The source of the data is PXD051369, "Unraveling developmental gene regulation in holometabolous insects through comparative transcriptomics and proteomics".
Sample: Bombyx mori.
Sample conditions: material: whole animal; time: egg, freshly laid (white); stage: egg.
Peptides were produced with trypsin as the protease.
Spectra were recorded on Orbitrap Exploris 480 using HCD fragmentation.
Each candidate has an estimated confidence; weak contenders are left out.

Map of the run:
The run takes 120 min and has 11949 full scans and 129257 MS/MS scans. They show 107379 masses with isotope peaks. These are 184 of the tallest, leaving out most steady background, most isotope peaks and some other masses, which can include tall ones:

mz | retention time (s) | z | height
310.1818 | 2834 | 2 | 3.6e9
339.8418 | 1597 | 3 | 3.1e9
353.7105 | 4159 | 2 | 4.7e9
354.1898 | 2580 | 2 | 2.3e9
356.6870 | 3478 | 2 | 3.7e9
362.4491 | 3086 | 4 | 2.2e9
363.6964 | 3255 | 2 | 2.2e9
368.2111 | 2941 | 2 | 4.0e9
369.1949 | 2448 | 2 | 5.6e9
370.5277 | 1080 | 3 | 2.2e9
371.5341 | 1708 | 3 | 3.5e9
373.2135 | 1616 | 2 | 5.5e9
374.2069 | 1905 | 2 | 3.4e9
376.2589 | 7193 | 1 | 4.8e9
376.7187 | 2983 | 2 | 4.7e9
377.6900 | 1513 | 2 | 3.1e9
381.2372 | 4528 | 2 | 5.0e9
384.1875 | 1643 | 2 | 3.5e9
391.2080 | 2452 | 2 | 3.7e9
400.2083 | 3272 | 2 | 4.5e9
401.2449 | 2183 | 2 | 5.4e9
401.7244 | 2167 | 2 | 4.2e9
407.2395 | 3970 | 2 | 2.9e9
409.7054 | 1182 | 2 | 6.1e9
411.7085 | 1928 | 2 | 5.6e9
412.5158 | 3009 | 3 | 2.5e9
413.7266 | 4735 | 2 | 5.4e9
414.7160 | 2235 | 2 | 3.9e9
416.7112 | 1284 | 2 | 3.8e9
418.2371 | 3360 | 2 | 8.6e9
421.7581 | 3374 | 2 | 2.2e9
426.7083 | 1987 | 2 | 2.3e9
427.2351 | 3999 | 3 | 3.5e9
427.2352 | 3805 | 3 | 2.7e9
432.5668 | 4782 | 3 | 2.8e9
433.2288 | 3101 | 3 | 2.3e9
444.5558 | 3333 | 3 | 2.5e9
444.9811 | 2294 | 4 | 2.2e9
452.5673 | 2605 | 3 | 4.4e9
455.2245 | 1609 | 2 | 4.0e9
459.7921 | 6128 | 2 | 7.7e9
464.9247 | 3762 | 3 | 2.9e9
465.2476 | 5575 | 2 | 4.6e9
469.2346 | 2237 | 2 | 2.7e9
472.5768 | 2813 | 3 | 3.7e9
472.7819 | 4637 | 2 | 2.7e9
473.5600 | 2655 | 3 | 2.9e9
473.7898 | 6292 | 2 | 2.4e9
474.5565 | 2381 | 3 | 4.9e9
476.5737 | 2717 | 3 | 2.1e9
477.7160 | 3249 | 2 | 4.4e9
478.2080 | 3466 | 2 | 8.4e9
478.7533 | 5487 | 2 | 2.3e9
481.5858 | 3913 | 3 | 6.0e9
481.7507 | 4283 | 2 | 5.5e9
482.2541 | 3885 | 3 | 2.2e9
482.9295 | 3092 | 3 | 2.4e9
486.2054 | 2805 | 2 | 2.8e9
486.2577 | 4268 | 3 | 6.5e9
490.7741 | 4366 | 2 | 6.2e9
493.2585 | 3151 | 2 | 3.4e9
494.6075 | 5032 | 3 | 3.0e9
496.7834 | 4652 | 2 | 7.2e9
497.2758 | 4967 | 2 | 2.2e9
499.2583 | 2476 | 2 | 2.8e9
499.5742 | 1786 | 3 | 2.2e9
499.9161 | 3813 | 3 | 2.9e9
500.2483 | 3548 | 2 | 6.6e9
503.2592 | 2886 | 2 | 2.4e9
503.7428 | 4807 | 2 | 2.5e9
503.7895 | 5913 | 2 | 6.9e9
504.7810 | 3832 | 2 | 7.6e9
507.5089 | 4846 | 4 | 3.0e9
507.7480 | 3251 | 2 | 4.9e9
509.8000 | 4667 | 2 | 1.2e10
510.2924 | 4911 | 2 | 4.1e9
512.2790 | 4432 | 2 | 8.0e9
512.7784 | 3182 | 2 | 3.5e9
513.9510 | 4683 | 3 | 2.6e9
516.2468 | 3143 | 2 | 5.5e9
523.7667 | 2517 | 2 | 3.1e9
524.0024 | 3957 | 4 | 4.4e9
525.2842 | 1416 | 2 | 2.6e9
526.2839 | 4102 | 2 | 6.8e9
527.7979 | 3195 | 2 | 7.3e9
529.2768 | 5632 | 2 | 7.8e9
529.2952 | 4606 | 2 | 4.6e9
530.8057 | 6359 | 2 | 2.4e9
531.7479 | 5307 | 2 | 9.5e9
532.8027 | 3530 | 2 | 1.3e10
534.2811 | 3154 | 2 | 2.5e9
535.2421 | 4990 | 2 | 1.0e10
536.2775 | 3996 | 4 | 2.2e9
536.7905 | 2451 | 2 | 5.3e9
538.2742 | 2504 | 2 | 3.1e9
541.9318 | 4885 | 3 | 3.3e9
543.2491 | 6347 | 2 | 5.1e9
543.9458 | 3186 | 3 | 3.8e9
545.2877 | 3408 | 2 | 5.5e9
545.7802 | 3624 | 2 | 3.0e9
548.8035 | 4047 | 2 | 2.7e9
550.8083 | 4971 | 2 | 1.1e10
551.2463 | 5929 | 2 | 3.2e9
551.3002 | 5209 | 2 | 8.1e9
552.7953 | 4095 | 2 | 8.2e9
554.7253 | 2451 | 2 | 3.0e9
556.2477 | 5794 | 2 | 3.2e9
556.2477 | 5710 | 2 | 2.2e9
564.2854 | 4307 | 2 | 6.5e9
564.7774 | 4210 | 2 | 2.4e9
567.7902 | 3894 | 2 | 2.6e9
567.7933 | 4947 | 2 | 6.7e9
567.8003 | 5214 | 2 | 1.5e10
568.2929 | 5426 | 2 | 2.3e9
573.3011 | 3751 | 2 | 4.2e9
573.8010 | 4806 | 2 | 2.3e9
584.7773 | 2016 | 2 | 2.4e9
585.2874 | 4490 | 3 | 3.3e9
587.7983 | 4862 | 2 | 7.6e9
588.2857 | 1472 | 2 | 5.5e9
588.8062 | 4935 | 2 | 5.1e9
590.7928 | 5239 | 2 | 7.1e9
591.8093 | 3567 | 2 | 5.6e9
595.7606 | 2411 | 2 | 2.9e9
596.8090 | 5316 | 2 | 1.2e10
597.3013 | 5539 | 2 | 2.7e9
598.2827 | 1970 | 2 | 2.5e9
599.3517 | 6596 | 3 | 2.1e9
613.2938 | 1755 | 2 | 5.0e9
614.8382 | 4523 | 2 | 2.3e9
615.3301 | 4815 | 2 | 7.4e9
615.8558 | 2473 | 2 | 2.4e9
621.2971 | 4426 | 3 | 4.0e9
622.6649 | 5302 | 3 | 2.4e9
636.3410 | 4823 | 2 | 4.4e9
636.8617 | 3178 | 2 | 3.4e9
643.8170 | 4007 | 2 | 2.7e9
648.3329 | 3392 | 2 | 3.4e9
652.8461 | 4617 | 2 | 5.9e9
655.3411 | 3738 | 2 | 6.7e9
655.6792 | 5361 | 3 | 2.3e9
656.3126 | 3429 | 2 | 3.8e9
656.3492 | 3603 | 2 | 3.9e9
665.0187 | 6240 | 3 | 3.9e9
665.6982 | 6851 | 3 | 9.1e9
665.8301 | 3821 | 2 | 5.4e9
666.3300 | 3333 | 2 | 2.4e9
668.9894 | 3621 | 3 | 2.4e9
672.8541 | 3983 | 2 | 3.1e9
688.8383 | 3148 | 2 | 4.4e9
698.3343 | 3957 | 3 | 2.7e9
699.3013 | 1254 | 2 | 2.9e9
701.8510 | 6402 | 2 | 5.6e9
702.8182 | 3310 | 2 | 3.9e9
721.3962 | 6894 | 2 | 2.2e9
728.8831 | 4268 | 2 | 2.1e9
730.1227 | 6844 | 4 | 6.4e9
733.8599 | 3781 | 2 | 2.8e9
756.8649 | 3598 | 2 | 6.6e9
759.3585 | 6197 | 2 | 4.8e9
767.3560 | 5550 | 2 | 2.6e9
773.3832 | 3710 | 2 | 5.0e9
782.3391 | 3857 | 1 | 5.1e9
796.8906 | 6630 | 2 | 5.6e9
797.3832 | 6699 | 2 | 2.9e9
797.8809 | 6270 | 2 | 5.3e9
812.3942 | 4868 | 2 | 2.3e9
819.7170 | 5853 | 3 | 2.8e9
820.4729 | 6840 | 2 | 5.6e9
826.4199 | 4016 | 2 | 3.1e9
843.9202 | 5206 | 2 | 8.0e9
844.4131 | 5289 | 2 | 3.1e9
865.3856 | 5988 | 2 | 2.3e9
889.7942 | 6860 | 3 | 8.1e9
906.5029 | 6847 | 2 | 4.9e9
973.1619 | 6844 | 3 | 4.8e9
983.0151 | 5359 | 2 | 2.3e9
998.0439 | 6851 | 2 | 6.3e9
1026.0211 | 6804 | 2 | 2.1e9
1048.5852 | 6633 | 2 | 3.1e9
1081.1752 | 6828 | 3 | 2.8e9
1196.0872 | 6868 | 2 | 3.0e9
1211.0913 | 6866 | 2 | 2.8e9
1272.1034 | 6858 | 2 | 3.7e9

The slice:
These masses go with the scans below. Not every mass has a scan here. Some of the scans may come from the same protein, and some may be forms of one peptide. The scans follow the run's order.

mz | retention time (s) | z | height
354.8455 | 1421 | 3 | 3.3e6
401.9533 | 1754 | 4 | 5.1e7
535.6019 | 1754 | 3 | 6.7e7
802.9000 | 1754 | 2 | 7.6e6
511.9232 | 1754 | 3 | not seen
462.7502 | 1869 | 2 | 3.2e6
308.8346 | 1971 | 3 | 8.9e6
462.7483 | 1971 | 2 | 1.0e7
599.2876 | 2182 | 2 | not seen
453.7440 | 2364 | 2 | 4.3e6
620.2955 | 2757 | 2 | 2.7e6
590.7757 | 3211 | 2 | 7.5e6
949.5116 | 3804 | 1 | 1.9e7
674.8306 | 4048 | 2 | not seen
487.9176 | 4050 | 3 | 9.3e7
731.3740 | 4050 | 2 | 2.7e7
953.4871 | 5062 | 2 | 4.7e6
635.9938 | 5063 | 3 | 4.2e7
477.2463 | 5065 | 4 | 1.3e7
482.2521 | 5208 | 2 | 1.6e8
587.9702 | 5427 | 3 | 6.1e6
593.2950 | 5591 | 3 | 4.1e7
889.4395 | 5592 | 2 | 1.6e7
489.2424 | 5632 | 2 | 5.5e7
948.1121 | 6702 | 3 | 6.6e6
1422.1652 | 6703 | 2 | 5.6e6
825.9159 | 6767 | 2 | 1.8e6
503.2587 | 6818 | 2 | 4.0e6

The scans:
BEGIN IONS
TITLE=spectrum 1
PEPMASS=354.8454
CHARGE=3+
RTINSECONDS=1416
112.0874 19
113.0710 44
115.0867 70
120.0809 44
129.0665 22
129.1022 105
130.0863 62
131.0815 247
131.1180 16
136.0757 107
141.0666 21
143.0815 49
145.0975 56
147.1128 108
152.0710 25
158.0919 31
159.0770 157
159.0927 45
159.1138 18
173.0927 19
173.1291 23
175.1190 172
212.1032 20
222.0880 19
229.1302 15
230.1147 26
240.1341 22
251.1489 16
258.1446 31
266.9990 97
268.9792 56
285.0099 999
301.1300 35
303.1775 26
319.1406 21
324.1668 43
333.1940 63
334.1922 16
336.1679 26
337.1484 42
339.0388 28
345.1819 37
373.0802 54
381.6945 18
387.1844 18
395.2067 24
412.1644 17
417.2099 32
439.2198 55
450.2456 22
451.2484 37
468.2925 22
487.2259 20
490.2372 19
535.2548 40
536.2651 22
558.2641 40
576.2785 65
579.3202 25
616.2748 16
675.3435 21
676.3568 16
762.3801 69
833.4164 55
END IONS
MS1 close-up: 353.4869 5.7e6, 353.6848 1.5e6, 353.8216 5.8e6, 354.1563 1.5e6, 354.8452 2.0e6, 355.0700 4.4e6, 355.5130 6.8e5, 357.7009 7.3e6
Candidate sequences:
1. ASAASVHYEK | high
Source protein: glutathione transferase (GST sigma, Q5CCJ4)
Interpreted peaks: [(131.0815, "a2"), (159.0770, "b2"), (147.1128, "y1"), (136.0757, "imm(Y)"), (129.1022, "y1-H2O"), (762.3801, "y6"), (576.2785, "y4"), (130.0863, "y1-NH3"), (833.4164, "y7"), (439.2198, "y3"), (324.1668, "SVH internal"), (558.2641, "y4-H2O"), (417.2099, "y7 2+"), (258.1446, "y2-H2O"), (230.1147, "b3"), (395.2067, "ASVH internal"), (675.3435, "y5"), (141.0666, "b2-H2O"), (212.1032, "b3-H2O"), (381.6945, "y6 2+")]

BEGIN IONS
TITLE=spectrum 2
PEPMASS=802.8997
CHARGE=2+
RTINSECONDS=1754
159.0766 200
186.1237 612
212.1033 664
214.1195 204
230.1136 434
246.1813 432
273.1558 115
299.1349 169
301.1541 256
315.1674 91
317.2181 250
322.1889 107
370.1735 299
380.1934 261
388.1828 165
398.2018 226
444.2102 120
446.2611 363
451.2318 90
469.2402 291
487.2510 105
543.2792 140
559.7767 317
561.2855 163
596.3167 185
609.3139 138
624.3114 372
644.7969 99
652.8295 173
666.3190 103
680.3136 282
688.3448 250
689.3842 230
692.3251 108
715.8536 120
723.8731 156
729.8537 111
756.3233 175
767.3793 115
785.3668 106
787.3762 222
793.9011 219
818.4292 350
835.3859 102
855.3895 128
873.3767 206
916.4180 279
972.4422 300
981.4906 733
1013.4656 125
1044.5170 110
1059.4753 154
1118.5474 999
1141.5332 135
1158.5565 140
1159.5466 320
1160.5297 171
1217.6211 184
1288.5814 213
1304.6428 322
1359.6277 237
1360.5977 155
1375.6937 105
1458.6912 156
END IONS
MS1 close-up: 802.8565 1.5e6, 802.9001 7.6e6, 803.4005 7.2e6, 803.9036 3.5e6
Against scan 1, the neutral mass is about 542.27 Da heavier. Recurring here: scan 1's b2 and b3. Moved by the same mass: that scan's y1 to 689.3842 (y6 here), y3 to 981.4906 (y8 here), y4 to 1118.5474 (y9 here), y5 to 1217.6211 (y10 here), y6 to 1304.6428 (y11 here).
Candidate sequences:
1. ASAASVHYEKDEAVK | high
Source protein: glutathione transferase (GST sigma, Q5CCJ4)
Interpreted peaks: [(1118.5474, "y9"), (981.4906, "y8"), (212.1033, "b3-H2O"), (230.1136, "b3"), (246.1813, "y2"), (624.3114, "b7"), (446.2611, "y4"), (818.4292, "y7"), (1304.6428, "y11"), (1159.5466, "b11"), (559.7767, "y9 2+"), (370.1735, "b5-H2O"), (469.2402, "b6-H2O"), (680.3136, "b13 2+"), (916.4180, "b9"), (301.1541, "b4"), (688.3448, "y12 2+"), (317.2181, "y3"), (1359.6277, "b13"), (689.3842, "y6"), (787.3762, "b8"), (793.9011, "precursor-H2O 2+"), (1288.5814, "b12"), (159.0766, "b2"), (596.3167, "a7"), (1217.6211, "y10"), (652.8295, "y11 2+"), (388.1828, "b5"), (561.2855, "y5"), (723.8731, "y13 2+"), (1458.6912, "b14"), (543.2792, "y5-H2O"), (609.3139, "y10 2+"), (1141.5332, "b11-H2O"), (444.2102, "KDEA internal"), (273.1558, "a4"), (767.3793, "y14 2+"), (729.8537, "b14 2+"), (1044.5170, "b10"), (1375.6937, "y12"), (487.2510, "b6"), (644.7969, "b12 2+")]

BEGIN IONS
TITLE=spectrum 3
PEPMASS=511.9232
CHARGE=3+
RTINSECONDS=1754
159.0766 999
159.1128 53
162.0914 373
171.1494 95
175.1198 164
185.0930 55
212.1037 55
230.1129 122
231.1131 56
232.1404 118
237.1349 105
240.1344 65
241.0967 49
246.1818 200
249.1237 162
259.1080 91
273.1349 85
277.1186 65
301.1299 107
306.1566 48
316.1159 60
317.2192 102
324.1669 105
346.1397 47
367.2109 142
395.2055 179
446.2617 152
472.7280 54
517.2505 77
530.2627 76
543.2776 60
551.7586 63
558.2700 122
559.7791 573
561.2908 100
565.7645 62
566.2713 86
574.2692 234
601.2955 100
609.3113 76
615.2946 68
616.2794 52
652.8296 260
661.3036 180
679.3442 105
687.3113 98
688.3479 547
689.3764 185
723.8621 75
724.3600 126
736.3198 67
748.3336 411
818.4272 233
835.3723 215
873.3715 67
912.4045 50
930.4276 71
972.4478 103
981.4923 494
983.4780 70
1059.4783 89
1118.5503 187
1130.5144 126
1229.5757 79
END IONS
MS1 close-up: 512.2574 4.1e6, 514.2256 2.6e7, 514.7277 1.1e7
Against scan 2, this peptide measures about 71.04 Da lighter. Shared peaks include scan 2's y7, y8, y9, y9 2+, y10 2+, y11 2+, y12 2+ and y13 2+. Moved by the same mass: scan 2's b3 to 159.0766 (b2 here), b4 to 230.1129 (b3 here).
Candidate sequences:
1. SAASVHYEKDEAVK | high
Source protein: glutathione transferase (GST sigma, Q5CCJ4)
Interpreted peaks: [(159.0766, "b2"), (559.7791, "y9 2+"), (688.3479, "y12 2+"), (981.4923, "y8"), (652.8296, "y11 2+"), (818.4272, "y7"), (246.1818, "y2"), (1118.5503, "y9"), (395.2055, "ASVH internal"), (446.2617, "y4"), (724.3600, "y13 2+ isotope"), (230.1129, "b3"), (558.2700, "HYEK internal"), (301.1299, "HY internal"), (324.1669, "SVH internal"), (237.1349, "VH internal"), (679.3442, "y12-H2O 2+"), (317.2192, "y3"), (561.2908, "y5"), (273.1349, "HY-CO internal"), (609.3113, "y10 2+"), (723.8621, "y13 2+"), (316.1159, "DEA internal"), (543.2776, "y5-H2O"), (212.1037, "b3-H2O"), (159.1128, "y3 2+"), (306.1566, "SVH-H2O internal")]

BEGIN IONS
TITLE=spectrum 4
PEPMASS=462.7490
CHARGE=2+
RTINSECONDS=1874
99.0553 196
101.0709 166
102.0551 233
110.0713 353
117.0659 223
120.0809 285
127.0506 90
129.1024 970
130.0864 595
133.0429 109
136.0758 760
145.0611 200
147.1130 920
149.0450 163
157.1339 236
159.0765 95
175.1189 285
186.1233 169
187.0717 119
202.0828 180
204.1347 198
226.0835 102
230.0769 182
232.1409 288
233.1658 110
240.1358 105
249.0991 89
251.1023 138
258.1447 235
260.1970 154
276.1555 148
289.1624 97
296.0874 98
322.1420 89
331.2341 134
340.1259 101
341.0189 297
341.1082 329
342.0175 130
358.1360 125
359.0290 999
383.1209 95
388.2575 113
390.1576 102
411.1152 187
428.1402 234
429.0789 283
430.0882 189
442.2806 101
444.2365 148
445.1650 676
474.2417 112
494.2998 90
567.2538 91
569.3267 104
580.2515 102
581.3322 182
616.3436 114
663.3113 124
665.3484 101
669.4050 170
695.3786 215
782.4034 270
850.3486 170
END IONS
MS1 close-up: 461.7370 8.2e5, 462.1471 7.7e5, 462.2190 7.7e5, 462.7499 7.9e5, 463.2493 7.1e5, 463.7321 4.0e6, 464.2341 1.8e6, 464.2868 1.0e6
Candidate sequences:
1. NN(+0.98)GHIALGK | medium
2. N(+0.98)NGHIALGK | very low
The site of the modification is ambiguous.
Source protein: glutathione transferase (GST sigma, Q5CCJ4)
Interpreted peaks under the best match: [(129.1024, "y1-H2O"), (147.1130, "y1"), (130.0864, "y1-NH3"), (110.0713, "imm(H)"), (204.1347, "y2"), (230.0769, "b2"), (202.0828, "a2"), (186.1233, "y2-H2O"), (388.2575, "y4")]

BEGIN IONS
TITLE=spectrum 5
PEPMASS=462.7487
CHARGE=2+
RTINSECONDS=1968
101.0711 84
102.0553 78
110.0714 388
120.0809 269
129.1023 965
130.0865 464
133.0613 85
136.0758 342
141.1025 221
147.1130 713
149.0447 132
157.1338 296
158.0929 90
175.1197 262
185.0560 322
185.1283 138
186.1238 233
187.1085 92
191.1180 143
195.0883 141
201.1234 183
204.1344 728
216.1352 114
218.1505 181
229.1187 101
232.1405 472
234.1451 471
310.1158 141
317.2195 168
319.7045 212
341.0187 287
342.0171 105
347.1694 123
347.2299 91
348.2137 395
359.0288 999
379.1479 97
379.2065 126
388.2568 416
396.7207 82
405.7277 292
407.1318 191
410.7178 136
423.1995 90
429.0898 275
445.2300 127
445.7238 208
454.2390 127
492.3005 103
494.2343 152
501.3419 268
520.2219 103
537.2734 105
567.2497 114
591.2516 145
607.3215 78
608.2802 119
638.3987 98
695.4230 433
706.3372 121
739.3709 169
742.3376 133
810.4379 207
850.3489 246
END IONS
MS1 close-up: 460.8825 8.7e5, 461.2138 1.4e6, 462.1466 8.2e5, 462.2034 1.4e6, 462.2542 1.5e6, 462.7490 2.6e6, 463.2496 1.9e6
Candidate sequences:
1. NN(+0.98)GHIALGK | high
Source protein: glutathione transferase (GST sigma, Q5CCJ4)
Interpreted peaks: [(129.1023, "y1-H2O"), (204.1344, "y2"), (147.1130, "y1"), (130.0865, "y1-NH3"), (695.4230, "y7"), (388.2568, "y4"), (348.2137, "y7 2+"), (110.0714, "imm(H)"), (405.7277, "y8 2+"), (501.3419, "y5"), (186.1238, "y2-H2O"), (319.7045, "y6 2+"), (407.1318, "b4-NH3"), (317.2195, "y3"), (591.2516, "b6-NH3"), (310.1158, "N(+0.98)GH internal"), (454.2390, "precursor-NH3 2+"), (379.2065, "GHIA internal"), (608.2802, "b6"), (520.2219, "b5-NH3"), (638.3987, "y6"), (187.1085, "y2-NH3"), (423.1995, "N(+0.98)GHI internal")]

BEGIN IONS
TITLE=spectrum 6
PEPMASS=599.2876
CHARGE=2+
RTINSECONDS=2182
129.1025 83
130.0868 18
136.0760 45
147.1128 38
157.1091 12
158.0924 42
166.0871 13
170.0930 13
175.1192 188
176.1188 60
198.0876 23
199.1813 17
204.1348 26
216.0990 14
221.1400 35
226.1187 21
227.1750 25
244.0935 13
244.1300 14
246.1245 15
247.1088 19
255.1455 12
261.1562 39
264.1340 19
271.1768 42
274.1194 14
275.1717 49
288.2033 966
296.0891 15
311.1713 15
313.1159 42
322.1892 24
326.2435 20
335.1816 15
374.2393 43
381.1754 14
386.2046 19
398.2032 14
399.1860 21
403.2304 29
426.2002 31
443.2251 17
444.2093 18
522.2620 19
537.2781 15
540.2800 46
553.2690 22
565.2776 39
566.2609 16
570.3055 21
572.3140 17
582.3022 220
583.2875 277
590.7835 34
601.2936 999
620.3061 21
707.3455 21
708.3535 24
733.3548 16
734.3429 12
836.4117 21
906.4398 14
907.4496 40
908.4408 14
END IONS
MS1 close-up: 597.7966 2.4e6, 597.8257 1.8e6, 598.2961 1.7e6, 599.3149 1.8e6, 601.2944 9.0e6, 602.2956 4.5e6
Candidate sequences:
1. QYAQSTAIC(+57.02)R | fairly high
Source protein: glutathione transferase (GST sigma, Q5CCJ4)
Interpreted peaks: [(175.1192, "y1"), (136.0760, "imm(Y)"), (158.0924, "y1-NH3"), (590.7835, "precursor-NH3 2+"), (620.3061, "y5"), (707.3455, "y6"), (264.1340, "a2"), (906.4398, "y8"), (274.1194, "b2-H2O"), (157.1091, "y1-H2O")]

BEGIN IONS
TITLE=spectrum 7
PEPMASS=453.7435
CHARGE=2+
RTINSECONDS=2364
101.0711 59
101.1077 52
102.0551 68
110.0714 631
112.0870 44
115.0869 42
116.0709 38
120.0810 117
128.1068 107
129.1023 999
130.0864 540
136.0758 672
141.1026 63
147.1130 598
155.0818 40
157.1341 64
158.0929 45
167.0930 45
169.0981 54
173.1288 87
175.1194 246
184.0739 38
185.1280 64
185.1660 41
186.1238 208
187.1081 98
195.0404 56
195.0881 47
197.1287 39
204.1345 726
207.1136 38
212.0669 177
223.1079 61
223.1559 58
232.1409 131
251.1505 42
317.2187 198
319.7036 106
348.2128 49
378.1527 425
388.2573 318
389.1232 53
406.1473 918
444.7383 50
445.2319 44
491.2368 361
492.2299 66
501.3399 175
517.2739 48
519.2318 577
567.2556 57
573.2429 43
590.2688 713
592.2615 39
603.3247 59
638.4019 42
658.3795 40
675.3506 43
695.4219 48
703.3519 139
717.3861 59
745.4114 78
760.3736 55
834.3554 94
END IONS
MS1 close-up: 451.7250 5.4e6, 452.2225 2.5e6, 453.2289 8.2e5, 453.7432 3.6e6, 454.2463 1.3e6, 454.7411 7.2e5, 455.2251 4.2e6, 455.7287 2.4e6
Candidate sequences:
1. NN(-17.03)GHIALGK | very low
2. N(-17.03)NGHIALGK | very low
The site of the modification is ambiguous.
Source protein: glutathione transferase (GST sigma, Q5CCJ4), if the peptide is right
Interpreted peaks under the best match: [(129.1023, "y1-H2O"), (406.1473, "b4"), (204.1345, "y2"), (590.2688, "b6"), (110.0714, "imm(H)"), (147.1130, "y1"), (519.2318, "b5"), (130.0864, "y1-NH3"), (378.1527, "a4"), (491.2368, "a5"), (388.2573, "y4"), (186.1238, "y2-H2O"), (317.2187, "y3"), (212.0669, "b2"), (501.3399, "y5"), (703.3519, "b7"), (319.7036, "y6 2+"), (187.1081, "y2-NH3"), (185.1280, "IA internal"), (157.1341, "IA-CO internal"), (223.1559, "HI-CO internal"), (195.0404, "b2-NH3"), (760.3736, "b8"), (389.1232, "b4-NH3"), (101.1077, "imm(K)"), (444.7383, "precursor-H2O 2+"), (348.2128, "y7 2+"), (695.4219, "y7"), (195.0881, "GH internal"), (167.0930, "GH-CO internal"), (445.2319, "precursor-NH3 2+"), (573.2429, "b6-NH3"), (251.1505, "HI internal"), (638.4019, "y6"), (184.0739, "a2")]

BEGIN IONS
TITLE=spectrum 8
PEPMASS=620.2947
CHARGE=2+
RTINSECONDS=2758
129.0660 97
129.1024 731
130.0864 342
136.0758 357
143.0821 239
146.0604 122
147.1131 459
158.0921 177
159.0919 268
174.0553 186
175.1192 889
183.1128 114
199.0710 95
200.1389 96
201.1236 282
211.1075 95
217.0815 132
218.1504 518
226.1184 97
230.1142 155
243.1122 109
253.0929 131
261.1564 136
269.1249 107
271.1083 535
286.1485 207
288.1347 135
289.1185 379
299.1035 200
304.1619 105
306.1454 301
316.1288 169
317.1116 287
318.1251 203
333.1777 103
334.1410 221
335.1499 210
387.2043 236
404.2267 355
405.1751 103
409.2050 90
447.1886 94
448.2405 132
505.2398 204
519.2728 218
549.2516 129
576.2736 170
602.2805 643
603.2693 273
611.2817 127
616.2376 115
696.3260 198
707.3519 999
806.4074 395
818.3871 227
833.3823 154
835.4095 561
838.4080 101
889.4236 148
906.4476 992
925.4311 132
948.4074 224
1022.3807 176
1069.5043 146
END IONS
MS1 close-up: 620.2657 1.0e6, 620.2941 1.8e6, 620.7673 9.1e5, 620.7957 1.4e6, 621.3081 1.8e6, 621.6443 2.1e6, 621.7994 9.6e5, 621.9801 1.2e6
Against scan 6, this peptide measures about 42.01 Da heavier. Shared peaks include that scan's y1, y6 and y8.
Candidate sequences:
1. (+42.01)-QYAQSTAIC(+57.02)R | medium
Source protein: glutathione transferase (GST sigma, Q5CCJ4), if the peptide is right
Interpreted peaks: [(707.3519, "y6"), (906.4476, "y8"), (175.1192, "y1"), (835.4095, "y7"), (136.0758, "imm(Y)"), (306.1454, "a2"), (317.1116, "b2-NH3"), (143.0821, "a1"), (818.3871, "y7-NH3"), (334.1410, "b2"), (519.2728, "y4"), (335.1499, "y2"), (318.1251, "y2-NH3"), (158.0921, "y1-NH3"), (316.1288, "b2-H2O"), (889.4236, "y8-NH3"), (1069.5043, "y9"), (611.2817, "precursor-H2O 2+"), (405.1751, "b3"), (409.2050, "y7-H2O 2+")]

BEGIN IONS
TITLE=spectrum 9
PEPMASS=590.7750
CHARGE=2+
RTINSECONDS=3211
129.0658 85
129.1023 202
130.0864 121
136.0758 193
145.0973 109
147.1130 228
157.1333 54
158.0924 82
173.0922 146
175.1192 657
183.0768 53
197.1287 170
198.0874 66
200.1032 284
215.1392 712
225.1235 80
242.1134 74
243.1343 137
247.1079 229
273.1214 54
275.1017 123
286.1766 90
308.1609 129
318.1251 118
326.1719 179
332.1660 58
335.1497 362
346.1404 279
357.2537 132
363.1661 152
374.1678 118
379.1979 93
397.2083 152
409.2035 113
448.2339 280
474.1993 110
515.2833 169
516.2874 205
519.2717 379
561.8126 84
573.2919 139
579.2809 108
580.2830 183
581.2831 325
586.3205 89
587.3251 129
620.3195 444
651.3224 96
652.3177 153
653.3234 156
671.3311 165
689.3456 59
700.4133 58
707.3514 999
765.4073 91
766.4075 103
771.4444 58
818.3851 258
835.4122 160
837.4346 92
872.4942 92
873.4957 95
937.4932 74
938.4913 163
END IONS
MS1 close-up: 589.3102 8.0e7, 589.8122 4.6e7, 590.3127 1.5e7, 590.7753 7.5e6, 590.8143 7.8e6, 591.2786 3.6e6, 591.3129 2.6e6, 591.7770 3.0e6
Against scan 6, the neutral mass is about 17.03 Da lighter. The peaks in common include scan 6's y1, y5 and y6.
Candidate sequences:
1. (-17.03)-QYAQSTAIC(+57.02)R | high
Source protein: glutathione transferase (GST sigma, Q5CCJ4)
Interpreted peaks: [(707.3514, "y6"), (175.1192, "y1"), (620.3195, "y5"), (519.2717, "y4"), (335.1497, "y2"), (200.1032, "AQ internal"), (448.2339, "y3"), (346.1404, "b3"), (818.3851, "y7-NH3"), (247.1079, "a2"), (136.0758, "imm(Y)"), (835.4122, "y7"), (363.1661, "YAQ internal"), (173.0922, "TA internal"), (275.1017, "b2"), (318.1251, "y2-NH3"), (409.2035, "y7-H2O 2+"), (474.1993, "b4"), (145.0973, "TA-CO internal"), (286.1766, "TAI internal"), (158.0924, "y1-NH3"), (689.3456, "y6-H2O")]

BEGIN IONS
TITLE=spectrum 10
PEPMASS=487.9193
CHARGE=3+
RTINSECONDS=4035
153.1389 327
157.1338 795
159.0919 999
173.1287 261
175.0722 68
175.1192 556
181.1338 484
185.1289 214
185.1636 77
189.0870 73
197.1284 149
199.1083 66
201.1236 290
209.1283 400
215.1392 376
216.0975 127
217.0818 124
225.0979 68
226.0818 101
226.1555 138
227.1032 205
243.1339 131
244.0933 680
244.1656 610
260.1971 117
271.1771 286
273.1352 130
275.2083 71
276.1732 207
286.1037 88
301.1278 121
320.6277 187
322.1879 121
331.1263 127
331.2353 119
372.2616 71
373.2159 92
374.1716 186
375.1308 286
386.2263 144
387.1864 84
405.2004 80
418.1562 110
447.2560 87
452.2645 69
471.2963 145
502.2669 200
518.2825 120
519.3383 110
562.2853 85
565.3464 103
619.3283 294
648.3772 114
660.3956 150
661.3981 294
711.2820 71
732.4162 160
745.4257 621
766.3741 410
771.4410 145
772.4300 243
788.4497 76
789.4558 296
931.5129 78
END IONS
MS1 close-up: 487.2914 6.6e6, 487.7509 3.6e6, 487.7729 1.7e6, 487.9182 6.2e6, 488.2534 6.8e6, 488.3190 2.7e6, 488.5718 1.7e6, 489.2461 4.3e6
Candidate sequences:
1. ISSENWPEFKPK | high
Source protein: glutathione transferase (GST sigma, Q5CCJ4)
Interpreted peaks: [(159.0919, "imm(W)"), (745.4257, "y6"), (244.1656, "y2"), (201.1236, "b2"), (173.1287, "a2"), (502.2669, "PEFK internal"), (374.1716, "PEF internal"), (226.1555, "y2-H2O"), (331.1263, "SEN internal"), (648.3772, "y5"), (418.1562, "SSEN internal"), (519.3383, "y4"), (373.2159, "y6 2+"), (931.5129, "y7"), (372.2616, "y3")]

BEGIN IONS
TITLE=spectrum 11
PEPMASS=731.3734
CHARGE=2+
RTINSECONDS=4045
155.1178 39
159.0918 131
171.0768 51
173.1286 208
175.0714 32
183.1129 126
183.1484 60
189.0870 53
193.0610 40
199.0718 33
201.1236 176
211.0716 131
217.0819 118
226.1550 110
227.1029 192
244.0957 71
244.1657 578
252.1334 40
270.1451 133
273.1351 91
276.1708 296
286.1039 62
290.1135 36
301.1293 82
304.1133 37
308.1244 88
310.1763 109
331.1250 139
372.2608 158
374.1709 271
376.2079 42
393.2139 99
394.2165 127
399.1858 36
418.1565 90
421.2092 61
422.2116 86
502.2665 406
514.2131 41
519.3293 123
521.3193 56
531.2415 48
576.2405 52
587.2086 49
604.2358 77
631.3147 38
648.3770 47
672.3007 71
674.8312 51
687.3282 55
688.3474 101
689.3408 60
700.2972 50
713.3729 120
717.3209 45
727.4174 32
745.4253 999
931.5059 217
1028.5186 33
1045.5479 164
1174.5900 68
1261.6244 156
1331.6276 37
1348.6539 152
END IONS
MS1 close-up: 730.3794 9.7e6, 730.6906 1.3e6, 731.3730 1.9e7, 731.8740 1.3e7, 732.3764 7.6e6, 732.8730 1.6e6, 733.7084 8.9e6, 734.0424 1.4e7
The same neutral mass as scan 10, in a different charge state and at about the same time. Recurring here: scan 10's b2, y2, y3, y4, y5, y6 and y7.
Candidate sequences:
1. ISSENWPEFKPK | high
Source protein: glutathione transferase (GST sigma, Q5CCJ4)
Interpreted peaks: [(745.4253, "y6"), (244.1657, "y2"), (502.2665, "PEFK internal"), (276.1708, "FK internal"), (374.1709, "PEF internal"), (931.5059, "y7"), (173.1286, "a2"), (227.1029, "PE internal"), (201.1236, "b2"), (1045.5479, "y8"), (372.2608, "y3"), (1261.6244, "y10"), (1348.6539, "y11"), (331.1250, "SEN internal"), (270.1451, "b3-H2O"), (159.0918, "imm(W)"), (183.1129, "b2-H2O"), (519.3293, "y4"), (217.0819, "SE internal"), (226.1550, "y2-H2O"), (273.1351, "NW-CO internal"), (418.1565, "SSEN internal"), (301.1293, "NW internal"), (1174.5900, "y9"), (286.1039, "SSE-H2O internal"), (189.0870, "SE-CO internal"), (674.8312, "y11 2+"), (700.2972, "b6-NH3"), (531.2415, "b5"), (648.3770, "y5"), (717.3209, "b6"), (514.2131, "b5-NH3"), (631.3147, "y10 2+"), (1331.6276, "y11-NH3"), (304.1133, "SSE internal"), (399.1858, "b4-H2O"), (199.0718, "SE-H2O internal"), (1028.5186, "y8-NH3"), (727.4174, "y6-H2O"), (175.0714, "SS internal")]

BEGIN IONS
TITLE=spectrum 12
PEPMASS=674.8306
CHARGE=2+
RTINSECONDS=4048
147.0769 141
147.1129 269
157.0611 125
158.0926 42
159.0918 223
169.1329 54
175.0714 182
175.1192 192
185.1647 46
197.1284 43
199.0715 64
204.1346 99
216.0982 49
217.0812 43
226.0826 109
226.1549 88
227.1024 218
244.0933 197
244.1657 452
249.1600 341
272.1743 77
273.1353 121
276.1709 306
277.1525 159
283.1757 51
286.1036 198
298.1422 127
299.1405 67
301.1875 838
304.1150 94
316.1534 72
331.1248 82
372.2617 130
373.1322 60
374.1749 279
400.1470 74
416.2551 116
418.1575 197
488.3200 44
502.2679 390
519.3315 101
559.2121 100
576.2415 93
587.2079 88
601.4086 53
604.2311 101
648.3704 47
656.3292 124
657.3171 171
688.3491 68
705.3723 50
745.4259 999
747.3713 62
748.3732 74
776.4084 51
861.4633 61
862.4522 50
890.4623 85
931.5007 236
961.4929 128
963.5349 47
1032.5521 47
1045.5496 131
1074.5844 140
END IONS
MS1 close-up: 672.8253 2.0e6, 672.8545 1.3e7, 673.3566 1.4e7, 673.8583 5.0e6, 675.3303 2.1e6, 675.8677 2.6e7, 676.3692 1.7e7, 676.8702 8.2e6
Against scan 11, this peptide measures about 113.09 Da lighter. The peaks in common include scan 11's y2, y3, y4, y5, y6, y7 and y8. Moved by the same mass: scan 11's b5 to 418.1575 (b4 here), b6 to 604.2311 (b5 here).
Candidate sequences:
1. SSENWPEFKPK | high
Source protein: glutathione transferase (GST sigma, Q5CCJ4)
Interpreted peaks: [(745.4259, "y6"), (244.1657, "y2"), (502.2679, "PEFK internal"), (147.1129, "y1"), (931.5007, "y7"), (159.0918, "imm(W)"), (286.1036, "b3-H2O"), (418.1575, "b4"), (175.0714, "b2"), (147.0769, "a2"), (1045.5496, "y8"), (372.2617, "y3"), (157.0611, "b2-H2O"), (604.2311, "b5"), (519.3315, "y4"), (304.1150, "b3"), (576.2415, "a5"), (226.1549, "y2-H2O"), (587.2079, "b5-NH3"), (331.1248, "SEN internal"), (400.1470, "b4-H2O"), (648.3704, "y5")]

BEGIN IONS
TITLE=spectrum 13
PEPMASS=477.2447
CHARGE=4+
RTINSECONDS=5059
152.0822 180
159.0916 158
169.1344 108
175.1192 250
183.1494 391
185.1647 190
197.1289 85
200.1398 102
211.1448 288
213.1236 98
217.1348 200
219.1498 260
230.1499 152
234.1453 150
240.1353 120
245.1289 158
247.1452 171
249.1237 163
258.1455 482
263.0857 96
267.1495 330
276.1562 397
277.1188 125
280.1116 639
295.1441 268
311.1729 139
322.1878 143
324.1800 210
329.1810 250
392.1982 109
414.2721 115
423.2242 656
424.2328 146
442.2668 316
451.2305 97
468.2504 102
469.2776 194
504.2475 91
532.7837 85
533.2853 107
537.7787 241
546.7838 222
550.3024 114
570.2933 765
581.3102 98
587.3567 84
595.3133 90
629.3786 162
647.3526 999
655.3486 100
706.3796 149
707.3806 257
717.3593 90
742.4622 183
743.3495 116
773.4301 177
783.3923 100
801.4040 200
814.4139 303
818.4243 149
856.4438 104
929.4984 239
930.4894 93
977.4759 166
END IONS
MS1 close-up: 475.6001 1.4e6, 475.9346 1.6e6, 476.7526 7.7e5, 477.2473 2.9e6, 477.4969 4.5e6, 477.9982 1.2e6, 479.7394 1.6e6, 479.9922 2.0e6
Candidate sequences:
1. KAELEETKYPFFFEK | high
Source protein: glutathione transferase (GST sigma, Q5CCJ4)
Interpreted peaks: [(570.2933, "y4"), (423.2242, "y3"), (258.1455, "y2-H2O"), (276.1562, "y2"), (442.2668, "b4"), (814.4139, "y6"), (329.1810, "b3"), (537.7787, "b9-H2O 2+"), (929.4984, "b8"), (546.7838, "b9 2+"), (801.4040, "b7"), (977.4759, "y7"), (311.1729, "b3-H2O"), (414.2721, "a4"), (392.1982, "b7-H2O 2+"), (200.1398, "b2"), (783.3923, "b7-H2O"), (213.1236, "b4-NH3 2+"), (717.3593, "y5"), (595.3133, "b10 2+")]

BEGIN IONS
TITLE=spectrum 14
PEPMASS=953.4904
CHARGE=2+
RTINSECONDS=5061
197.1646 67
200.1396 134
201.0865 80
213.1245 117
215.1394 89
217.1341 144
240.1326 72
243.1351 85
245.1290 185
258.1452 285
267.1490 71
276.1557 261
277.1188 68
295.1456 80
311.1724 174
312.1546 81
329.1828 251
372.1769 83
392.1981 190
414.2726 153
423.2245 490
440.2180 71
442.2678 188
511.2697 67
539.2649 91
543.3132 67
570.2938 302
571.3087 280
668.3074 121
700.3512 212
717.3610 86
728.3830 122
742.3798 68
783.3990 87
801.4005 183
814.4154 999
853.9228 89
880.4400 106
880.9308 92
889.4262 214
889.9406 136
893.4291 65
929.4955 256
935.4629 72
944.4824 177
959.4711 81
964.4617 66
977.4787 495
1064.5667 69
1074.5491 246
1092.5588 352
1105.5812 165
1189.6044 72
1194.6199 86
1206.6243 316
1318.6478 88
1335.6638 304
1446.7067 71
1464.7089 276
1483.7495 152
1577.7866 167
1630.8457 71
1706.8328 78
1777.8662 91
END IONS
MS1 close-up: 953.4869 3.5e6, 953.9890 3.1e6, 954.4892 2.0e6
Same neutral mass as scan 13, at another charge and at about the same time. Shared peaks include that scan's b7, b8, y2, y3, y4, y5, y6 and y7.
Candidate sequences:
1. KAELEETKYPFFFEK | high
Source protein: glutathione transferase (GST sigma, Q5CCJ4)
Interpreted peaks: [(814.4154, "y6"), (977.4787, "y7"), (423.2245, "y3"), (1092.5588, "b9"), (1206.6243, "y9"), (1335.6638, "y10"), (570.2938, "y4"), (258.1452, "y2-H2O"), (571.3087, "b5"), (1464.7089, "y11"), (276.1557, "y2"), (929.4955, "b8"), (329.1828, "b3"), (1074.5491, "b9-H2O"), (700.3512, "b6"), (392.1981, "b7-H2O 2+"), (442.2678, "b4"), (245.1290, "PF internal"), (801.4005, "b7"), (944.4824, "precursor-H2O 2+"), (311.1724, "b3-H2O"), (1577.7866, "y12"), (1105.5812, "y8"), (414.2726, "a4"), (1483.7495, "b12"), (217.1341, "PF-CO internal"), (200.1396, "b2"), (668.3074, "PFFFE internal"), (880.4400, "b14 2+"), (880.9308, "y14-NH3 2+"), (539.2649, "PFFF internal"), (1777.8662, "y14"), (853.9228, "y13 2+"), (215.1394, "EL-CO internal"), (717.3610, "y5"), (243.1351, "EL internal"), (372.1769, "ELE internal"), (312.1546, "b3-NH3"), (959.4711, "y7-H2O"), (201.0865, "AE internal"), (295.1456, "FF internal"), (1706.8328, "y13"), (1189.6044, "b10"), (1446.7067, "y11-H2O"), (267.1490, "FF-CO internal"), (1064.5667, "a9"), (742.3798, "b12 2+"), (277.1188, "FE internal"), (543.3132, "a5")]

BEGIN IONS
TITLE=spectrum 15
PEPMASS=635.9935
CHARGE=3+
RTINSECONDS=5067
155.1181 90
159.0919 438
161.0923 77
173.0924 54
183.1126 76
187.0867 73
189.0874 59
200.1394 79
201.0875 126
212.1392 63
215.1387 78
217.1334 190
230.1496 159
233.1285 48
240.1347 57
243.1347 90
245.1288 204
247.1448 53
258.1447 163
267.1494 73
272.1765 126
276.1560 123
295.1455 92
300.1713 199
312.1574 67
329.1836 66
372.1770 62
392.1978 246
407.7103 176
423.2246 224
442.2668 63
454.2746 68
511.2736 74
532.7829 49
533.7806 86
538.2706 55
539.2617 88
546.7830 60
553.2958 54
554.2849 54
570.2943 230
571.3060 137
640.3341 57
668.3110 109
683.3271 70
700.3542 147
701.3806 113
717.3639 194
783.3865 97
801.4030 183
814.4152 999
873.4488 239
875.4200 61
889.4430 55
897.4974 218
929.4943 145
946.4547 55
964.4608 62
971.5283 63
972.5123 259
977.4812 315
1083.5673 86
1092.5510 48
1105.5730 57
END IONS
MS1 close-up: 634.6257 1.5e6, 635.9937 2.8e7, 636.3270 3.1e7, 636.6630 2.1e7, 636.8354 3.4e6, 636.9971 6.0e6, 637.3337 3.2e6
The same neutral mass as scan 14, at another charge and at about the same time. Recurring here: scan 14's b9, y2, y3, y4, y5, y6, y7 and y8.
Candidate sequences:
1. KAELEETKYPFFFEK | high
Source protein: glutathione transferase (GST sigma, Q5CCJ4)
Interpreted peaks: [(814.4152, "y6"), (977.4812, "y7"), (392.1978, "b7-H2O 2+"), (570.2943, "y4"), (423.2246, "y3"), (245.1288, "PF internal"), (717.3639, "y5"), (217.1334, "PF-CO internal"), (801.4030, "b7"), (407.7103, "y6 2+"), (258.1447, "y2-H2O"), (230.1496, "TK internal"), (700.3542, "b6"), (929.4943, "b8"), (571.3060, "b5"), (201.0875, "AE internal"), (276.1560, "y2"), (668.3110, "PFFFE internal"), (783.3865, "b7-H2O"), (295.1455, "FF internal"), (243.1347, "EL internal"), (200.1394, "b2"), (215.1387, "EL-CO internal"), (183.1126, "b2-NH3"), (267.1494, "FF-CO internal"), (683.3271, "b6-NH3"), (312.1574, "b3-NH3"), (329.1836, "b3"), (442.2668, "b4"), (212.1392, "TK-H2O internal"), (372.1770, "ELE internal"), (546.7830, "b9 2+"), (1105.5730, "y8"), (538.2706, "b9-NH3 2+"), (889.4430, "y14 2+"), (173.0924, "AE-CO internal"), (553.2958, "y8 2+"), (554.2849, "b5-NH3"), (1092.5510, "b9")]

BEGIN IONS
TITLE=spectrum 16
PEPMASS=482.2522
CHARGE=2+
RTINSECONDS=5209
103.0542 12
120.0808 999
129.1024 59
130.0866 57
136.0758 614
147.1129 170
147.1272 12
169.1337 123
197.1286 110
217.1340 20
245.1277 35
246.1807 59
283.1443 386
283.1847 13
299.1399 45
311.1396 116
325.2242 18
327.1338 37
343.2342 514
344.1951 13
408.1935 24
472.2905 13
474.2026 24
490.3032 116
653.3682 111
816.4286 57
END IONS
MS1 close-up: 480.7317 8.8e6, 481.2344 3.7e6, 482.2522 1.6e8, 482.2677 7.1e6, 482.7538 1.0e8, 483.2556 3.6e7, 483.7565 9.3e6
Candidate sequences:
1. FYYFPVK | high
Source protein: glutathione transferase (GST sigma, Q5CCJ4)
Interpreted peaks: [(120.0808, "imm(F)"), (136.0758, "imm(Y)"), (343.2342, "y3"), (283.1443, "a2"), (147.1129, "y1"), (169.1337, "PV-CO internal"), (490.3032, "y4"), (311.1396, "b2"), (653.3682, "y5"), (197.1286, "PV internal"), (129.1024, "y1-H2O"), (246.1807, "y2"), (816.4286, "y6"), (130.0866, "y1-NH3"), (299.1399, "YY-CO internal"), (327.1338, "YY internal"), (245.1277, "FP internal"), (474.2026, "b3"), (408.1935, "YFP internal"), (217.1340, "FP-CO internal"), (325.2242, "y3-H2O"), (344.1951, "FPV internal"), (472.2905, "y4-H2O")]

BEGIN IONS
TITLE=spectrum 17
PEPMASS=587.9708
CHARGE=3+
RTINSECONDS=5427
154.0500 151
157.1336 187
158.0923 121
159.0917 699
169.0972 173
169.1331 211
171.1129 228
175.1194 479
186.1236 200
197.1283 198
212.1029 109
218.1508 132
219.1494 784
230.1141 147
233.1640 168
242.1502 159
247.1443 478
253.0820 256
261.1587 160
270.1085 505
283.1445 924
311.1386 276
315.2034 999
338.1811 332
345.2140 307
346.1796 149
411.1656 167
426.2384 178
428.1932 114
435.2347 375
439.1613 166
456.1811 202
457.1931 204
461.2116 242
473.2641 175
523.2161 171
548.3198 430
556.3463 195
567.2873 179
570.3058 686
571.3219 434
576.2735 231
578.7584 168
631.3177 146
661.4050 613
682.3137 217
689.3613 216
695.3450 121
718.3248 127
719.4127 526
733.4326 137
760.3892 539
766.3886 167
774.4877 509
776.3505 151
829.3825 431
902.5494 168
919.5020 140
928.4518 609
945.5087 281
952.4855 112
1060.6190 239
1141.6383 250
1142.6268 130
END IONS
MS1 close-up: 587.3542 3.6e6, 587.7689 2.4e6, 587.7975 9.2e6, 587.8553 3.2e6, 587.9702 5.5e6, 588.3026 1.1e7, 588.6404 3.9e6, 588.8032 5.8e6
Against scan 16, this peptide measures about 798.40 Da heavier. Recurring here: that scan's b2. Moved by the same mass: that scan's y1 to 945.5087 (y8 here), y3 to 1141.6383 (y10 here).
Candidate sequences:
1. FYYFPVK(+57.02)ALGESQR | fairly high
Source protein: glutathione transferase (GST sigma, Q5CCJ4)
Interpreted peaks: [(283.1445, "a2"), (760.3892, "y7"), (175.1194, "y1"), (571.3219, "y10 2+"), (945.5087, "y8"), (311.1386, "b2"), (1141.6383, "y10"), (576.2735, "y5"), (689.3613, "y6"), (473.2641, "y8 2+"), (242.1502, "ALG internal"), (718.3248, "b5"), (158.0923, "y1-NH3")]

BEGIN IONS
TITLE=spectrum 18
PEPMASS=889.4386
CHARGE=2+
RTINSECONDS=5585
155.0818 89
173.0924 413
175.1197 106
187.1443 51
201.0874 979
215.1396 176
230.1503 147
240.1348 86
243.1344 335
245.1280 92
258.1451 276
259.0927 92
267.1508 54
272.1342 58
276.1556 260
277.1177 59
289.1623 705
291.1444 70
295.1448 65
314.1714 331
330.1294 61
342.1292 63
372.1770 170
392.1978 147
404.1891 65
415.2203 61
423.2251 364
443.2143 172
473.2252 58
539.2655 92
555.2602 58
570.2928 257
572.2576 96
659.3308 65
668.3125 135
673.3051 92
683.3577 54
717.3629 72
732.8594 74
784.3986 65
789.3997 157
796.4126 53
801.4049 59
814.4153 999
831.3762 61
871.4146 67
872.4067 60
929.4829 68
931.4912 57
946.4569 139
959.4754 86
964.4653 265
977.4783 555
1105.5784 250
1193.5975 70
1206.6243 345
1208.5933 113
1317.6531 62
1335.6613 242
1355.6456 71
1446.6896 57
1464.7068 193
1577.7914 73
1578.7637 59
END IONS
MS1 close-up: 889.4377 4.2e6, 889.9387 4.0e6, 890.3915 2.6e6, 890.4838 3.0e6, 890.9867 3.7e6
Relative to scan 13, this peptide measures about 128.09 Da lighter. The peaks in common include scan 13's y2, y3, y4, y5, y6 and y7. Shifted by that mass: scan 13's b3 to 201.0874 (b2 here), b4 to 314.1714 (b3 here), b7 to 673.3051 (b6 here), b8 to 801.4049 (b7 here).
Candidate sequences:
1. AELEETKYPFFFEK | high
Source protein: glutathione transferase (GST sigma, Q5CCJ4)
Interpreted peaks: [(814.4153, "y6"), (201.0874, "b2"), (977.4783, "y7"), (173.0924, "a2"), (423.2251, "y3"), (1206.6243, "y9"), (243.1344, "EL internal"), (314.1714, "b3"), (258.1451, "y2-H2O"), (964.4653, "b8"), (276.1556, "y2"), (570.2928, "y4"), (1105.5784, "y8"), (1335.6613, "y10"), (1464.7068, "y11"), (215.1396, "EL-CO internal"), (443.2143, "b4"), (372.1770, "ELE internal"), (789.3997, "y12 2+"), (392.1978, "b7-H2O 2+"), (230.1503, "TK internal"), (946.4569, "b8-H2O"), (668.3125, "PFFFE internal"), (1208.5933, "b10"), (572.2576, "b5"), (245.1280, "PF internal"), (539.2655, "PFFF internal"), (259.0927, "EE internal"), (673.3051, "b6"), (959.4754, "y7-H2O"), (732.8594, "y11 2+"), (1577.7914, "y12"), (717.3629, "y5"), (1355.6456, "b11"), (659.3308, "y10-H2O 2+"), (295.1448, "FF internal"), (1317.6531, "y10-H2O"), (415.2203, "a4"), (801.4049, "b7"), (277.1177, "FE internal"), (555.2602, "YPFF internal"), (473.2252, "LEET internal"), (1446.6896, "y11-H2O"), (267.1508, "FF-CO internal")]

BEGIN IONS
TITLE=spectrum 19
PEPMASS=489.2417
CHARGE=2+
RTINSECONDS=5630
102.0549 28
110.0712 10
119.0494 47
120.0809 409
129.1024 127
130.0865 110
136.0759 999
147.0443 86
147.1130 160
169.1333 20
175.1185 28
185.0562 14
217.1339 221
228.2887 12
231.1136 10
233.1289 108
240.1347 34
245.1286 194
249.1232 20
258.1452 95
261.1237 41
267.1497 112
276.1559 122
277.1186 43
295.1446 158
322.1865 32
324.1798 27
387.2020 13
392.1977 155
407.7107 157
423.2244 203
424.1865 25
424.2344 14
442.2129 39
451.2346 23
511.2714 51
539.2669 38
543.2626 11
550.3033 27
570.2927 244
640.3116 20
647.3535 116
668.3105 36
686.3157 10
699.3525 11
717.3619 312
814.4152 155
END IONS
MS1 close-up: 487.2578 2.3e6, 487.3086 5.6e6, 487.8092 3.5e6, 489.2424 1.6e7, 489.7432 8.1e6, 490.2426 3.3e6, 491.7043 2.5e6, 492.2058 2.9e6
Compared with scan 18, the neutral mass is about 800.39 Da lighter. The peaks in common include scan 18's y2, y3, y4, y5 and y6.
Candidate sequences:
1. YPFFFEK | high
Source protein: glutathione transferase (GST sigma, Q5CCJ4)
Interpreted peaks: [(136.0759, "imm(Y)"), (120.0809, "imm(F)"), (717.3619, "y5"), (570.2927, "y4"), (217.1339, "PF-CO internal"), (423.2244, "y3"), (245.1286, "PF internal"), (147.1130, "y1"), (295.1446, "FF internal"), (407.7107, "y6 2+"), (392.1977, "PFF internal"), (814.4152, "y6"), (129.1024, "y1-H2O"), (276.1559, "y2"), (267.1497, "FF-CO internal"), (130.0865, "y1-NH3"), (233.1289, "a2"), (258.1452, "y2-H2O"), (277.1186, "FE internal"), (261.1237, "b2"), (442.2129, "FFF internal"), (539.2669, "PFFF internal"), (668.3105, "PFFFE internal"), (102.0549, "imm(E)"), (424.1865, "FFE internal"), (249.1232, "FE-CO internal"), (699.3525, "y5-H2O")]

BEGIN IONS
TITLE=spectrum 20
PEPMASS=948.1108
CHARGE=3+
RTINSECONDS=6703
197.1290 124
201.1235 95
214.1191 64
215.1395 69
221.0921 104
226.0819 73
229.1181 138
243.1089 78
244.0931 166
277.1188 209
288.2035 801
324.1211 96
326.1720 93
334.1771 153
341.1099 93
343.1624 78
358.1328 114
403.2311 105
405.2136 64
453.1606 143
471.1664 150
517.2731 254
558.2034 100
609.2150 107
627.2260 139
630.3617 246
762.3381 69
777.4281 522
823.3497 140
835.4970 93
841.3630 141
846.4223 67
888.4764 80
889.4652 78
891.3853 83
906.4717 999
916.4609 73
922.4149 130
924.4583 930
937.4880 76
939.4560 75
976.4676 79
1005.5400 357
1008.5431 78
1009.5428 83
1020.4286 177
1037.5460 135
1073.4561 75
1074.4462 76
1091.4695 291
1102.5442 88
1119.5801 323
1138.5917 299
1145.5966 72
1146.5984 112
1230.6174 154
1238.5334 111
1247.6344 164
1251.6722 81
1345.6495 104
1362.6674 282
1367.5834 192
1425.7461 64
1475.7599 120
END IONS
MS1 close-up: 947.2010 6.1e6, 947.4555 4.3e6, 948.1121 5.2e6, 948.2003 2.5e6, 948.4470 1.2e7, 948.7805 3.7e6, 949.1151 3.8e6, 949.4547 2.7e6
Candidate sequences:
1. YGLAGANDEEAFEIDQNVEFLNDIR | high
Source protein: glutathione transferase (GST sigma, Q5CCJ4)
Interpreted peaks: [(906.4717, "y7"), (288.2035, "y2"), (777.4281, "y6"), (1005.5400, "y8"), (1119.5801, "y9"), (1091.4695, "b11"), (1362.6674, "y11"), (517.2731, "y4"), (630.3617, "y5"), (277.1188, "FE internal"), (1367.5834, "b13"), (1020.4286, "b10"), (244.0931, "DQ internal"), (1247.6344, "y10"), (1230.6174, "y10-NH3"), (334.1771, "b3"), (229.1181, "ID internal"), (1475.7599, "y12"), (1238.5334, "b12"), (403.2311, "y3"), (1345.6495, "y11-NH3"), (221.0921, "b2"), (201.1235, "ID-CO internal"), (1102.5442, "y9-NH3"), (891.3853, "b9"), (976.4676, "y16 2+"), (243.1089, "QN internal"), (343.1624, "NVE internal"), (1074.4462, "b11-NH3"), (1073.4561, "b11-H2O"), (762.3381, "b8"), (214.1191, "NV internal"), (405.2136, "b4")]

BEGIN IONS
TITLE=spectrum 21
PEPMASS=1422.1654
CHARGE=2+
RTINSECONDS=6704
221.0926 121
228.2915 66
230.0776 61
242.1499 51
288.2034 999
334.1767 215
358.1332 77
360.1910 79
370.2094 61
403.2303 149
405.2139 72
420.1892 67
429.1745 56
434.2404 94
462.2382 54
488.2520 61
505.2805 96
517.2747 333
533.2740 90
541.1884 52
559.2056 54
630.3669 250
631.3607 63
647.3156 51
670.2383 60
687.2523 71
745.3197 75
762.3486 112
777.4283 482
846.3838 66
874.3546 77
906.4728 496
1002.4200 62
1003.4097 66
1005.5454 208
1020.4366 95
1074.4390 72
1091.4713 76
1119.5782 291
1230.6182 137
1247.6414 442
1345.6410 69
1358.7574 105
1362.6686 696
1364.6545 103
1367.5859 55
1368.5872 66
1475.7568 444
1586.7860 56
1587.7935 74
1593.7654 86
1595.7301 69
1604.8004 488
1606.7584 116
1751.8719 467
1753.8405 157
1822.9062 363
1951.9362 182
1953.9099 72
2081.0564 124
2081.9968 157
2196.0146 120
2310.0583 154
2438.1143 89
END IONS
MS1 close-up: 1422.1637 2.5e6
Candidate sequences:
1. YGLAGANDEEAFEIDQNVEFLNDIR selected as M+1 | high
Source protein: glutathione transferase (GST sigma, Q5CCJ4)
Interpreted peaks: [(288.2034, "y2"), (1362.6686, "y11"), (906.4728, "y7"), (1604.8004, "y13"), (777.4283, "y6"), (1751.8719, "y14"), (1475.7568, "y12"), (1247.6414, "y10"), (1822.9062, "y15"), (517.2747, "y4"), (1119.5782, "y9"), (630.3669, "y5"), (334.1767, "b3"), (1005.5454, "y8"), (1951.9362, "y16"), (2310.0583, "y19"), (403.2303, "y3"), (1230.6182, "y10-NH3"), (221.0926, "b2"), (2196.0146, "y18"), (762.3486, "b8"), (505.2805, "a6"), (1020.4366, "b10"), (434.2404, "a5"), (533.2740, "b6"), (2438.1143, "y21"), (874.3546, "b9-NH3"), (1091.4713, "b11"), (745.3197, "b8-NH3"), (1587.7935, "y13-H2O isotope"), (1074.4390, "b11-NH3"), (405.2139, "b4"), (1345.6410, "y11-NH3"), (1003.4097, "b10-NH3"), (1368.5872, "b13 isotope"), (1002.4200, "b10-H2O"), (230.0776, "ND internal"), (1586.7860, "y13-H2O"), (1367.5859, "b13"), (462.2382, "b5"), (242.1499, "GLA internal"), (647.3156, "b7")]

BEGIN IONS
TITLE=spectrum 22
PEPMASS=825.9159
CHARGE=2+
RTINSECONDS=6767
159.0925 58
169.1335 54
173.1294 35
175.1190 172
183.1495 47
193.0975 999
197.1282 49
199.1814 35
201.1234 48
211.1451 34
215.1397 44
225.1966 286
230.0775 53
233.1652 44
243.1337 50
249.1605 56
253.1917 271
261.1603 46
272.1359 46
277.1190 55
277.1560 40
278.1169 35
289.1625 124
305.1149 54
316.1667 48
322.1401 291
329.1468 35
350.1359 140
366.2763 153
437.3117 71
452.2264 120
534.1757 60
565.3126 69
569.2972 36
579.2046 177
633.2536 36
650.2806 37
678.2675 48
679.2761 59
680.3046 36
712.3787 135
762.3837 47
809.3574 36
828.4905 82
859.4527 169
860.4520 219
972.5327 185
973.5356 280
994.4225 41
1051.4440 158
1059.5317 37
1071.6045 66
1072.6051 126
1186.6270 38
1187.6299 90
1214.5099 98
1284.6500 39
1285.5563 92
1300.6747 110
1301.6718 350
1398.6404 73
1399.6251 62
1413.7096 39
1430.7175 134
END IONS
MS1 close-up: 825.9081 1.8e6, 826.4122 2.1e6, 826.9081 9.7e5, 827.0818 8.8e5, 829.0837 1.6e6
Candidate sequences:
1. (+26.02)-LLLAYGGQEFEDNR | fairly high
Source protein: glutathione transferase (GST sigma, Q5CCJ4)
Interpreted peaks: [(225.1966, "a2"), (253.1917, "b2"), (175.1190, "y1"), (1051.4440, "y9"), (366.2763, "b3"), (289.1625, "y2"), (1214.5099, "y10"), (1285.5563, "y11"), (1398.6404, "y12"), (437.3117, "b4"), (272.1359, "y2-NH3"), (994.4225, "y8"), (680.3046, "y5")]

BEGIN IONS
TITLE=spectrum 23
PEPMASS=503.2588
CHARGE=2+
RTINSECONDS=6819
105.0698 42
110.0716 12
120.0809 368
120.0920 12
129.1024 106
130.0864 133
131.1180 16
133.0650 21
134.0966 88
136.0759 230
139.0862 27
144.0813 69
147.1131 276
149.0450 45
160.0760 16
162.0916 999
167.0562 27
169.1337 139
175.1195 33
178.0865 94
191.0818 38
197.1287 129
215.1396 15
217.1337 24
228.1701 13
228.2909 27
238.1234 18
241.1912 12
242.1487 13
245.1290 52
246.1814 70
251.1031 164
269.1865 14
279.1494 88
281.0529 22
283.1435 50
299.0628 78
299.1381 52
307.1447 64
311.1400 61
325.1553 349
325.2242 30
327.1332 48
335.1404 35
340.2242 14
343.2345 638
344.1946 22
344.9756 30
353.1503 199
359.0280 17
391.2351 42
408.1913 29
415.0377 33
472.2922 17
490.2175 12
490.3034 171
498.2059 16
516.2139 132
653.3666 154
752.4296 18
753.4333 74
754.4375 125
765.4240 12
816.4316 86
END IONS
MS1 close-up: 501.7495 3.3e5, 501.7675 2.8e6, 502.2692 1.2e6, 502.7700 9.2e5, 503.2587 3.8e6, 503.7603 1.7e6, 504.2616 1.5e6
Relative to scan 16, this peptide measures about 42.01 Da heavier. The peaks in common include scan 16's y1, y2, y3, y4, y5 and y6. Shifted by that mass: scan 16's b2 to 353.1503, b3 to 516.2139.
Candidate sequences:
1. (+42.01)-FYYFPVK | fairly high
Source protein: glutathione transferase (GST sigma, Q5CCJ4)
Interpreted peaks: [(162.0916, "a1"), (343.2345, "y3"), (120.0809, "imm(F)"), (325.1553, "a2"), (147.1131, "y1"), (136.0759, "imm(Y)"), (353.1503, "b2"), (490.3034, "y4"), (653.3666, "y5"), (169.1337, "PV-CO internal"), (130.0864, "y1-NH3"), (516.2139, "b3"), (197.1287, "PV internal"), (129.1024, "y1-H2O"), (816.4316, "y6"), (246.1814, "y2"), (311.1400, "YF internal"), (299.1381, "YY-CO internal"), (245.1290, "FP internal"), (283.1435, "YF-CO internal"), (327.1332, "YY internal"), (335.1404, "b2-H2O"), (325.2242, "y3-H2O"), (408.1913, "YFP internal"), (217.1337, "FP-CO internal"), (344.1946, "FPV internal"), (472.2922, "y4-H2O"), (498.2059, "b3-H2O"), (228.1701, "y2-H2O")]

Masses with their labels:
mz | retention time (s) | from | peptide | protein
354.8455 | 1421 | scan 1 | ASAASVHYEK | GST sigma
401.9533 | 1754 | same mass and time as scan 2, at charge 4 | ASAASVHYEKDEAVK | GST sigma
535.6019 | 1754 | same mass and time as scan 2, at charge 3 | ASAASVHYEKDEAVK | GST sigma
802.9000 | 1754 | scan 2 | ASAASVHYEKDEAVK | GST sigma
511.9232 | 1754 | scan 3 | SAASVHYEKDEAVK | GST sigma
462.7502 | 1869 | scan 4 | NN(+0.98)GHIALGK (site uncertain) | GST sigma
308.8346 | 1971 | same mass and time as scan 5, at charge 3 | NN(+0.98)GHIALGK | GST sigma
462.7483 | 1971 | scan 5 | NN(+0.98)GHIALGK | GST sigma
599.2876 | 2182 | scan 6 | QYAQSTAIC(+57.02)R | GST sigma
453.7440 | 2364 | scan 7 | NN(-17.03)GHIALGK (only a guess) | GST sigma, if the peptide is right
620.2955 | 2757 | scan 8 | (+42.01)-QYAQSTAIC(+57.02)R (uncertain) | GST sigma, if the peptide is right
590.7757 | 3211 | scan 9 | (-17.03)-QYAQSTAIC(+57.02)R | GST sigma
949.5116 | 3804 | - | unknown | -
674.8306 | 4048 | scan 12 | SSENWPEFKPK | GST sigma
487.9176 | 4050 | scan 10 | ISSENWPEFKPK | GST sigma
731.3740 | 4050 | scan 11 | ISSENWPEFKPK | GST sigma
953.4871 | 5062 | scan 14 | KAELEETKYPFFFEK | GST sigma
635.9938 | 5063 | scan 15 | KAELEETKYPFFFEK | GST sigma
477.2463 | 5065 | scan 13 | KAELEETKYPFFFEK | GST sigma
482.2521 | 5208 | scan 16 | FYYFPVK | GST sigma
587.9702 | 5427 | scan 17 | FYYFPVK(+57.02)ALGESQR | GST sigma
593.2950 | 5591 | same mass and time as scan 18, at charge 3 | AELEETKYPFFFEK | GST sigma
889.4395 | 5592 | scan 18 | AELEETKYPFFFEK | GST sigma
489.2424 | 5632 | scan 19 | YPFFFEK | GST sigma
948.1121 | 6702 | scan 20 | YGLAGANDEEAFEIDQNVEFLNDIR | GST sigma
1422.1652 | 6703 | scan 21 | YGLAGANDEEAFEIDQNVEFLNDIR selected as M+1 | GST sigma
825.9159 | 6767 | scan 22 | (+26.02)-LLLAYGGQEFEDNR | GST sigma
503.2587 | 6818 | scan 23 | (+42.01)-FYYFPVK | GST sigma

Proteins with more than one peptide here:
- Scans 1, 2, 3, 4, 5, 6, 9, 10, 11, 12, 13, 14, 15, 16, 17, 18, 19, 20, 21, 22 and 23: 14 peptides of glutathione transferase (GST sigma, Q5CCJ4). These scans cover residues 6-45, 60-69, 75-114, 118-132 and 140-148 of its 204 residues. Scans 7 and 8 may belong here too.